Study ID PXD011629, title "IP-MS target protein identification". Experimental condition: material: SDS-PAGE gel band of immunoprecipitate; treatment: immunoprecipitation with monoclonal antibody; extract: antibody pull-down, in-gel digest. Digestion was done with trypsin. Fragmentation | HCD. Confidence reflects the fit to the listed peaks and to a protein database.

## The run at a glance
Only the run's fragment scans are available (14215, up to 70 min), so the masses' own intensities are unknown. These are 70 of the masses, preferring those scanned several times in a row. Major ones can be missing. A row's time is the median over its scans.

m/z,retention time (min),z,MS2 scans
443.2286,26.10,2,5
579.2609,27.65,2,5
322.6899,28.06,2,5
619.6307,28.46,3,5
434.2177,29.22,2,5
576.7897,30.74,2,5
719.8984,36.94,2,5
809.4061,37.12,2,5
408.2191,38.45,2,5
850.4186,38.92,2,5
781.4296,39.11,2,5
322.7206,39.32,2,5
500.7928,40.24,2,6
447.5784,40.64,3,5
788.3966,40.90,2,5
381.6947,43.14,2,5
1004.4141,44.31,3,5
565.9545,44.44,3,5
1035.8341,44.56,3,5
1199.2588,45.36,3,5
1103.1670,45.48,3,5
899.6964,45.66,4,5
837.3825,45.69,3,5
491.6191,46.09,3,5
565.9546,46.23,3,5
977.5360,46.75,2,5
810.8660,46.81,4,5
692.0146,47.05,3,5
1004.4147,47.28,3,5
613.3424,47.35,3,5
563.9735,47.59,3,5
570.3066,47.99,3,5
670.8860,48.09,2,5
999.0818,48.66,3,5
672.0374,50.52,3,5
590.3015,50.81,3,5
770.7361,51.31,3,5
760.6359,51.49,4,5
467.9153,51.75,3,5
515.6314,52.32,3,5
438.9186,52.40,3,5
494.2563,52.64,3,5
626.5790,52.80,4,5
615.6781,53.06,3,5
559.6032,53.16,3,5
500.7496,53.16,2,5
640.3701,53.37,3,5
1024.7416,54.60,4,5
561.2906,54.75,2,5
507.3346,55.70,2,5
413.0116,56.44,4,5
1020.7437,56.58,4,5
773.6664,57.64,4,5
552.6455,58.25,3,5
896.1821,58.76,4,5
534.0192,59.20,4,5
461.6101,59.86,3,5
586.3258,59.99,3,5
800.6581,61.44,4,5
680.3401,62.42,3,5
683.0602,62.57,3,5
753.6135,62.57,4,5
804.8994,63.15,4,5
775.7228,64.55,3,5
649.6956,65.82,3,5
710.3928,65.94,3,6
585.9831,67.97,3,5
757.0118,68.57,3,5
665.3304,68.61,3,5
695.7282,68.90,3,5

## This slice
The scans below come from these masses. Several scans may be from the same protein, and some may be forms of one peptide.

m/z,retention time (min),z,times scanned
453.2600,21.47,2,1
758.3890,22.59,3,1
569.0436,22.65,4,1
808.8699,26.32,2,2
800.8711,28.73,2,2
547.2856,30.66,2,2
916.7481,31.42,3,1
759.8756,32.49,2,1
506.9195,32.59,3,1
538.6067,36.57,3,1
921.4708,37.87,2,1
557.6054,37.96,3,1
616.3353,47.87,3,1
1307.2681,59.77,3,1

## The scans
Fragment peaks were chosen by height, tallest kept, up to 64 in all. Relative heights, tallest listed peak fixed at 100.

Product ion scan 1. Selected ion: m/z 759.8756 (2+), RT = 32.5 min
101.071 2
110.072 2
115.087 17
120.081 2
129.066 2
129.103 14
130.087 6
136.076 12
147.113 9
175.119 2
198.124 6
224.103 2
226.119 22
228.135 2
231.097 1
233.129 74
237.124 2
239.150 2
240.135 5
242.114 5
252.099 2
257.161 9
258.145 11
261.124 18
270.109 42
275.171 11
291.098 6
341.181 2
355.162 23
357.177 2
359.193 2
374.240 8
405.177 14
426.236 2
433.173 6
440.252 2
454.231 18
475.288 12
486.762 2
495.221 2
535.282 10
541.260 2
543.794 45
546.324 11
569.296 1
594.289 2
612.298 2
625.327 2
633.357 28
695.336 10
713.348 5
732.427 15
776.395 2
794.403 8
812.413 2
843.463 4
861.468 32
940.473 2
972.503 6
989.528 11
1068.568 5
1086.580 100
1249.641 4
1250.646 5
Marked peaks: y1 = 147.113 | y2 = 275.171 | y3 = 374.240 | y4 = 475.288 | y5 = 546.324 | y6 = 633.357 | y7 = 732.427 | y8 = 861.468 | y9 = 989.528 | y10 = 1086.580 | y10²⁺ = 543.794 | y11 = 1249.641 | y11²⁺ = 625.327 | b3 = 270.109 | b4 = 433.173 | y1-H2O = 129.103 | y1-NH3 = 130.087 | y2-H2O = 257.161 | y2-NH3 = 258.145 | y8-H2O = 843.463 | y9-NH3 = 972.503 | y10-H2O = 1068.568 | y10-NH3²⁺ = 535.282 | b3-H2O = 252.099 | a3 = 242.114 | a4 = 405.177 | int PQ-CO = 198.124 | int PQ = 226.119 | int VQ = 228.135 | int PY-CO = 233.129 | int PY = 261.124 | int PQE = 355.162 | int QEV = 357.177 | int VSAT = 359.193 | int PQEV = 454.231 | int PQEVS = 541.260 | int PQEVSA = 612.298 | Imm-Q = 101.071 | Imm-Y = 136.076 | y11 iso1 = 1250.646
Candidate sequences:
  GDPYPQEVSATVQK, 99%
Protein: Ferrochelatase, mitochondrial (FECH, P22830, Homo sapiens)

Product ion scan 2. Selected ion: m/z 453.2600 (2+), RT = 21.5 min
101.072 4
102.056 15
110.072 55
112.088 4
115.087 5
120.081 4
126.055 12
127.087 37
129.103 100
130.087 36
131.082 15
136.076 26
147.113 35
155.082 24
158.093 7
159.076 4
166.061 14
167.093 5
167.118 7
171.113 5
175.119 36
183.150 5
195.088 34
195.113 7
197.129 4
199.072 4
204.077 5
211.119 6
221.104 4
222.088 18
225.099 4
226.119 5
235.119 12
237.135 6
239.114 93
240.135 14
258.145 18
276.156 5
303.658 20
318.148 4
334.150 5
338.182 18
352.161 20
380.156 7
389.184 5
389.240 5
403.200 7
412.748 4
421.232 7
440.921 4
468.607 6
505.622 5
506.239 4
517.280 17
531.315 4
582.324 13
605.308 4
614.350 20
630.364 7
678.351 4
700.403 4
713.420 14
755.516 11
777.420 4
Marked peaks: y1 = 147.113 | y2 = 276.156 | y3 = 389.240 | y5 = 531.315 | y6 = 678.351 | y7 = 777.420 | b5 = 517.280 | b6 = 630.364 | y1-H2O = 129.103 | y1-NH3 = 130.087 | y2-H2O = 258.145 | y6-CH4SO = 614.350 | y7-CH4SO = 713.420 | Imm-E = 102.056
Candidate sequences:
  KVM(ox)AAIEK, 90%
Protein: B-cell CLL/lymphoma 7 protein family member B (BCL7B, Q9BQE9, Homo sapiens)

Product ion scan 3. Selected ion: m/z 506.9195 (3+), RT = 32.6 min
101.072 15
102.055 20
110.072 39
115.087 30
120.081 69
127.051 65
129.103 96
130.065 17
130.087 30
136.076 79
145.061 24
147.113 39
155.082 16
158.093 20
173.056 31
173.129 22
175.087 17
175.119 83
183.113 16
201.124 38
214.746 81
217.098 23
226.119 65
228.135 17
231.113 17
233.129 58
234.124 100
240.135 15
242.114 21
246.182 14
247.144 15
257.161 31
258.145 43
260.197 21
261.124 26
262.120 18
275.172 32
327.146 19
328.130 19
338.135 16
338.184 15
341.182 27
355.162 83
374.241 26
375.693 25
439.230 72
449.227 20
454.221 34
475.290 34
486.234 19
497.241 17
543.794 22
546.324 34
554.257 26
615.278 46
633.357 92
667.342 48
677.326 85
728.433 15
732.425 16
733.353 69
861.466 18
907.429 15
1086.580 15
Same neutral mass as scan 1, in a different charge state and at about the same time. Recurring here: that scan's y3, y4, y5, y6, y7, y8, y10 and y10²⁺.
Marked peaks: y1 = 147.113 | y2 = 275.172 | y3 = 374.241 | y4 = 475.290 | y5 = 546.324 | y6 = 633.357 | y7 = 732.425 | y8 = 861.466 | y10 = 1086.580 | y10²⁺ = 543.794 | b2 = 173.056 | y1-H2O = 129.103 | y1-NH3 = 130.087 | y2-H2O = 257.161 | y2-NH3 = 258.145 | a2 = 145.061 | a3 = 242.114 | int PQE = 355.162 | int PYPQ = 486.234 | int PYPQE = 615.278 | Imm-Q = 101.072 | Imm-E = 102.055 | Imm-Y = 136.076
Candidate sequences:
  GDPYPQEVSATVQK, 99%
Protein: Ferrochelatase, mitochondrial (FECH, P22830, Homo sapiens)

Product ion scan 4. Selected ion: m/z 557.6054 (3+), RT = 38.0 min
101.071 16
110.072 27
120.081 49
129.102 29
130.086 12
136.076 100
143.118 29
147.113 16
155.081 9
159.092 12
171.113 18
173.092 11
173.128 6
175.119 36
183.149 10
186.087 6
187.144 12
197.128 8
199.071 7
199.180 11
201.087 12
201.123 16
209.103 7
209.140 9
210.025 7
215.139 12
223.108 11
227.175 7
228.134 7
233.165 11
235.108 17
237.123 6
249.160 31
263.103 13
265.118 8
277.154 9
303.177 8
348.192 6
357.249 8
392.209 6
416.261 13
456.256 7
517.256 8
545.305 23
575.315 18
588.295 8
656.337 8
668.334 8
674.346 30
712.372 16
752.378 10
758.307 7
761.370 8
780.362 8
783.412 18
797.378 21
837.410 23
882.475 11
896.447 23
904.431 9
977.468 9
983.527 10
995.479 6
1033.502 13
Marked peaks: y1 = 175.119 | y2 = 303.177 | y3 = 416.261 | y4 = 545.305 | y5 = 674.346 | y6 = 837.410 | y8 = 995.479 | b2 = 277.154 | b3 = 348.192 | y5-H2O = 656.337 | y8-H2O = 977.468 | a2 = 249.160 | Imm-Q = 101.071 | Imm-Y = 136.076
Candidate sequences:
  YLAEAQGTYEELQR, 99%
Protein: DNA polymerase subunit gamma-1 (POLG, P54098, Homo sapiens)
Probably co-isolated: GSQSYYTVAHAISER (3+), giving y5 = 575.315 | y6 = 712.372 | y7 = 783.412 | y8 = 882.475 | y9 = 983.527

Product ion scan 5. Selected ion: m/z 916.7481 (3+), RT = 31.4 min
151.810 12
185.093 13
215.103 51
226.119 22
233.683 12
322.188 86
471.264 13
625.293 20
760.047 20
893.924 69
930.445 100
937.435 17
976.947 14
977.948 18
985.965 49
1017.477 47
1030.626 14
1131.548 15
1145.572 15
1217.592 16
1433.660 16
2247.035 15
Marked peaks: y2 = 322.188 | y5 = 625.293 | y8 = 930.445 | y9 = 1017.477 | y11 = 1217.592 | y13 = 1433.660 | y16²⁺ = 893.924 | y17²⁺ = 937.435 | y18²⁺ = 985.965 | b2 = 215.103 | int SP = 185.093 | int PQ = 226.119
Candidate sequences:
  VDSSTNSSPSPQQSESLSPAHTSDFR, 90%
Protein: B-cell CLL/lymphoma 7 protein family member B (BCL7B, Q9BQE9, Homo sapiens)

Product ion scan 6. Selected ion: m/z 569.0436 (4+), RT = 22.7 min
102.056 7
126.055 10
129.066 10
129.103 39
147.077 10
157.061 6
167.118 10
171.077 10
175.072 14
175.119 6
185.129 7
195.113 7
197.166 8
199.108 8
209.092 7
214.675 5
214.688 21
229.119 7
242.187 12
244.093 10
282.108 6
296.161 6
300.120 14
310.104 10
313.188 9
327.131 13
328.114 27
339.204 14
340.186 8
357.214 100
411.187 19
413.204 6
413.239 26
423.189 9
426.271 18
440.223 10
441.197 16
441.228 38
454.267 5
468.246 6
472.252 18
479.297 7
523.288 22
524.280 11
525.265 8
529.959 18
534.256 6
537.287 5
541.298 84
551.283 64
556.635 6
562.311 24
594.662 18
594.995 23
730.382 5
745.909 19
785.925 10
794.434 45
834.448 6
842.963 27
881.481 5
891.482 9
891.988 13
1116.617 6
Marked peaks: y4 = 472.252 | y8 = 881.481 | y13²⁺ = 745.909 | y14²⁺ = 794.434 | y14³⁺ = 529.959 | y15²⁺ = 842.963 | y15³⁺ = 562.311 | y16²⁺ = 891.482 | y16³⁺ = 594.662 | b2 = 175.072 | y1-H2O = 129.103 | y14-NH3²⁺ = 785.925 | y15-NH3²⁺ = 834.448 | b2-H2O = 157.061 | b3-H2O = 244.093 | a2 = 147.077 | int SPK = 313.188 | int EPSP = 411.187 | Imm-E = 102.056 | y16³⁺ iso1 = 594.995 | y16²⁺ iso1 = 891.988
Candidate sequences:
  SSSTEPPPPVRQEPSPKPNNK, 90%
Protein: Cleavage and polyadenylation specificity factor subunit 7 (CPSF7, Q8N684, Homo sapiens)

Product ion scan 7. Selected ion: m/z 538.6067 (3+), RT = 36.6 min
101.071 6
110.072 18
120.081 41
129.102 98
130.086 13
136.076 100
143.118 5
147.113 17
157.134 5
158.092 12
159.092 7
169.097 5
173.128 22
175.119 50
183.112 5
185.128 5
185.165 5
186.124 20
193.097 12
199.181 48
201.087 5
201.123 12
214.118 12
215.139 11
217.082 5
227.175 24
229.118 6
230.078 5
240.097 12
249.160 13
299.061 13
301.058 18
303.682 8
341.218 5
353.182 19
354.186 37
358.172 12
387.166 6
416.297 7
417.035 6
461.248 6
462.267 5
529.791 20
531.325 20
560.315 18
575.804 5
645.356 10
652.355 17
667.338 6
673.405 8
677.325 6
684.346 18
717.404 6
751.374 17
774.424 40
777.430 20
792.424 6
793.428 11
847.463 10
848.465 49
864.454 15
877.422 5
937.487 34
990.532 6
Marked peaks: y1 = 175.119 | y3 = 416.297 | y4 = 531.325 | y5 = 717.404 | y6 = 774.424 | y7 = 937.487 | y10²⁺ = 575.804 | b7 = 677.325 | y1-NH3 = 158.092 | int GGV = 214.118 | int GN(deam)G = 230.078 | int KGN(deam)G = 358.172 | Imm-Y = 136.076 | Imm-W = 159.092
Candidate sequences:
  YKGN(deam)GGVYGWDLKR, 95%
Protein: Dolichol-phosphate mannosyltransferase subunit 1 (DPM1, O60762, Homo sapiens)

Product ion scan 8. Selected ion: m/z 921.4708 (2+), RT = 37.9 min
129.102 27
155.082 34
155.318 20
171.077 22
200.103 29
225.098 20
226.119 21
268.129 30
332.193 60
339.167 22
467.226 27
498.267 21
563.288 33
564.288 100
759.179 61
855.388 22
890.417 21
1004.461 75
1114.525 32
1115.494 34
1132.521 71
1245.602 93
Marked peaks: y3 = 332.193 | y8 = 890.417 | y9 = 1004.461 | y10 = 1132.521 | y11 = 1245.602 | y1-H2O = 129.102 | y10-NH3 = 1115.494 | b5-NH3 = 467.226 | int AQ = 200.103
Candidate sequences:
  VAAQNLIQNTNIDN(deam)GQK, 85%
Protein: Mediator of RNA polymerase II transcription subunit 29 (MED29, Q9NX70, Homo sapiens)

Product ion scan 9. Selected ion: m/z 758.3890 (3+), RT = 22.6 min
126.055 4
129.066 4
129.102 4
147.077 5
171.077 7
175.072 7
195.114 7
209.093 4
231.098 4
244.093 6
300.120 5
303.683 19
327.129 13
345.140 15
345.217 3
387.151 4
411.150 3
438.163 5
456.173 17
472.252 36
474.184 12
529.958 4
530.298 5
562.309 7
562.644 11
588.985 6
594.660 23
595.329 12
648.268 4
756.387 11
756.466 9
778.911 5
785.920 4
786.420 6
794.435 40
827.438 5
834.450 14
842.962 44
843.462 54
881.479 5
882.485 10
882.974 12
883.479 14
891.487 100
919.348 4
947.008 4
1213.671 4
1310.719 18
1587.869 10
The same neutral mass as scan 6, at another charge and at about the same time. The peaks in common include that scan's b2, y4, y8, y14²⁺, y15²⁺ and y16²⁺.
Marked peaks: y4 = 472.252 | y8 = 881.479 | y14 = 1587.869 | y14²⁺ = 794.435 | y15²⁺ = 842.962 | y16²⁺ = 891.487 | b2 = 175.072 | y1-H2O = 129.102 | y14-NH3²⁺ = 785.920 | y15-NH3²⁺ = 834.450 | y16-H2O²⁺ = 882.485 | y16-NH3²⁺ = 882.974 | y17-H2O²⁺ = 947.008 | b3-H2O = 244.093 | b4-H2O = 345.140 | b5-H2O = 474.184 | a2 = 147.077 | int PP = 195.114 | int TE = 231.098 | y14-NH3²⁺ iso1 = 786.420 | y15²⁺ iso1 = 843.462 | y16-NH3²⁺ iso1 = 883.479
Candidate sequences:
  SSSTEPPPPVRQEPSPKPNNK, 90%
Protein: Cleavage and polyadenylation specificity factor subunit 7 (CPSF7, Q8N684, Homo sapiens)

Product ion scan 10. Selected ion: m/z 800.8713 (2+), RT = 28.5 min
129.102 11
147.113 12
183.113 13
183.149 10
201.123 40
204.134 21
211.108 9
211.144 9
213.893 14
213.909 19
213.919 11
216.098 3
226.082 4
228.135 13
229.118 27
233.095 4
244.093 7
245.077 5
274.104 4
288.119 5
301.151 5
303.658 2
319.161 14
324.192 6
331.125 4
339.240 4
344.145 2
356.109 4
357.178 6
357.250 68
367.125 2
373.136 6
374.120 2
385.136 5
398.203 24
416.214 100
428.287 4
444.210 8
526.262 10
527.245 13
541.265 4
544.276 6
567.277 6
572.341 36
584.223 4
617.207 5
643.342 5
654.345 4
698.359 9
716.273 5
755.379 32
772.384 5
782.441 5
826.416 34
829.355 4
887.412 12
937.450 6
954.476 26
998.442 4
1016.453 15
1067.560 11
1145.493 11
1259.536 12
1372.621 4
Marked peaks: y8 = 698.359 | y9 = 755.379 | y10 = 826.416 | y11 = 954.476 | y12 = 1067.560 | y11-NH3 = 937.450 | a2 = 233.095
Candidate sequences:
  MEDGTLQAGPGGASGPR, 90%
Protein: DNA polymerase subunit gamma-1 (POLG, P54098, Homo sapiens)

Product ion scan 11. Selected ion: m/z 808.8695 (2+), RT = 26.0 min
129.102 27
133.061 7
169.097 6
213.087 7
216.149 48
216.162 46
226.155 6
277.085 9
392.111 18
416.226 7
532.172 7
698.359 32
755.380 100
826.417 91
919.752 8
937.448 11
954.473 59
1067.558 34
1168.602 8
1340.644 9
Compared with scan 10, the neutral mass is about 16.00 Da heavier. Recurring here: that scan's y8, y9, y10, y11 and y12.
Marked peaks: y4 = 416.226 | y8 = 698.359 | y9 = 755.380 | y10 = 826.417 | y11 = 954.473 | y12 = 1067.558 | y13 = 1168.602 | y15 = 1340.644 | b2 = 277.085 | b3 = 392.111 | y11-NH3 = 937.448 | b2-CH4SO = 213.087 | b5-H2O = 532.172
Candidate sequences:
  M(ox)EDGTLQAGPGGASGPR, 99%
Protein: DNA polymerase subunit gamma-1 (POLG, P54098, Homo sapiens)

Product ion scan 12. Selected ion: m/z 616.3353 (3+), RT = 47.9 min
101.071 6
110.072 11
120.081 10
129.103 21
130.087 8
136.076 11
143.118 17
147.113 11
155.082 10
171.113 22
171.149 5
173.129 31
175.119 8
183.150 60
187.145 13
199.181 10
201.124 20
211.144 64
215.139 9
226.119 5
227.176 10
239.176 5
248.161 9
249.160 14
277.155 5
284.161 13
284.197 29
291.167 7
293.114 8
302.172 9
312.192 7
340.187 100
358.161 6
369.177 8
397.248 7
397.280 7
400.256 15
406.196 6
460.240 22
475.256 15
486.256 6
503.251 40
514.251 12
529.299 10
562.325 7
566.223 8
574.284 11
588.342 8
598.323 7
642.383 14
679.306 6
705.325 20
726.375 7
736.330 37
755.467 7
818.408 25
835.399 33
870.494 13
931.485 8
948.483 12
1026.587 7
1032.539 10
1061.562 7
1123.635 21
Marked peaks: y1 = 147.113 | y3 = 291.167 | y4 = 406.196 | y5 = 566.223 | y6 = 679.306 | y7 = 736.330 | y8 = 835.399 | y9 = 948.483 | y10 = 1061.562 | y1-H2O = 129.103 | y1-NH3 = 130.087 | Imm-Q = 101.071
Candidate sequences:
  RSSQRAVLLVGLC(cam)DSGK via the M+1 peak, 85%
Protein: Signal recognition particle receptor subunit beta (SRPRB, Q9Y5M8, Homo sapiens)

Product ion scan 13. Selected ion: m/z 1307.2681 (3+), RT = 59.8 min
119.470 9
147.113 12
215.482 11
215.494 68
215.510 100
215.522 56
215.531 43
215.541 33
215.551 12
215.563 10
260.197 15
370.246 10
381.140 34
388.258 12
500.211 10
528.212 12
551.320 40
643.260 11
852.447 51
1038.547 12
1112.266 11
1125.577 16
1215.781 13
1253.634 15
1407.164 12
Marked peaks: y1 = 147.113 | y2 = 260.197 | y3 = 388.258 | y4 = 551.320 | y7 = 852.447 | y9 = 1038.547 | y10 = 1125.577 | y11 = 1253.634 | y3-H2O = 370.246 | b4-H2O = 381.140 | b5-H2O = 528.212
Candidate sequences:
  EPN(deam)GFPSDASANSSLLLEFQDENSNQSSVSDVYQLK via the M+2 peak, 85%
Protein: B-cell CLL/lymphoma 7 protein family member B (BCL7B, Q9BQE9, Homo sapiens)

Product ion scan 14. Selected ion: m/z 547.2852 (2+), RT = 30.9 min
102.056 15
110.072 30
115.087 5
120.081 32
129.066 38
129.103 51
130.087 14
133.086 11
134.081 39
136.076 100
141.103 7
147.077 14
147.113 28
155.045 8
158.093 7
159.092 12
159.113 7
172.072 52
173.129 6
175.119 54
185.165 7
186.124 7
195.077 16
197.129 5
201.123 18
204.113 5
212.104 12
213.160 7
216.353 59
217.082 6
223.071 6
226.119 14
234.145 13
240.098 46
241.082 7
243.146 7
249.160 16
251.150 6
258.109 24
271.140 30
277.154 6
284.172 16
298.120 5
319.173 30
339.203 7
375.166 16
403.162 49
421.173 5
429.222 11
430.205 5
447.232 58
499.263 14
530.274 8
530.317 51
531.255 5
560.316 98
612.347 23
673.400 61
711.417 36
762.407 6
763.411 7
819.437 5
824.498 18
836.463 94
Marked peaks: y1 = 175.119 | y3 = 319.173 | y4 = 447.232 | y5 = 560.316 | y6 = 673.400 | y7 = 836.463 | b2 = 258.109 | b3 = 421.173 | y1-NH3 = 158.093 | y4-H2O = 429.222 | y4-NH3 = 430.205 | y7-NH3 = 819.437 | b2-H2O = 240.098 | b2-NH3 = 241.082 | b3-H2O = 403.162 | a1 = 102.056 | int YL-CO = 249.160 | int YL = 277.154 | Imm-Y = 136.076
Candidate sequences:
  EQYLIQGSR, 99%
Protein: DNA polymerase subunit gamma-1 (POLG, P54098, Homo sapiens)

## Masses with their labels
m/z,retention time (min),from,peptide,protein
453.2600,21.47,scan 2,KVM(ox)AAIEK,BCL7B
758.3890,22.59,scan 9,SSSTEPPPPVRQEPSPKPNNK,CPSF7
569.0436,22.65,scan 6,SSSTEPPPPVRQEPSPKPNNK,CPSF7
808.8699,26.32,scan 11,M(ox)EDGTLQAGPGGASGPR,POLG
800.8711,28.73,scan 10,MEDGTLQAGPGGASGPR,POLG
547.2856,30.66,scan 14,EQYLIQGSR,POLG
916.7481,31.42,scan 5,VDSSTNSSPSPQQSESLSPAHTSDFR,BCL7B
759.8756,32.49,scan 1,GDPYPQEVSATVQK,FECH
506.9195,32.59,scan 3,GDPYPQEVSATVQK,FECH
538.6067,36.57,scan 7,YKGN(deam)GGVYGWDLKR,DPM1
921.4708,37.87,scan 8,VAAQNLIQNTNIDN(deam)GQK,MED29
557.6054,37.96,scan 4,YLAEAQGTYEELQR,POLG
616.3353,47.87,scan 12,RSSQRAVLLVGLC(cam)DSGK via the M+1 peak,SRPRB
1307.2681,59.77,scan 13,EPN(deam)GFPSDASANSSLLLEFQDENSNQSSVSDVYQLK via the M+2 peak,BCL7B

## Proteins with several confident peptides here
- Scans 2, 5 and 13: 3 peptides of B-cell CLL/lymphoma 7 protein family member B (BCL7B, Q9BQE9, Homo sapiens). These scans cover residues 20-27 and 69-130 of its 202 residues.
- Scans 4, 10, 11 and 14: 3 peptides of DNA polymerase subunit gamma-1 (POLG, P54098, Homo sapiens). These scans cover residues 280-288, 444-457 and 774-790 of its 1239 residues.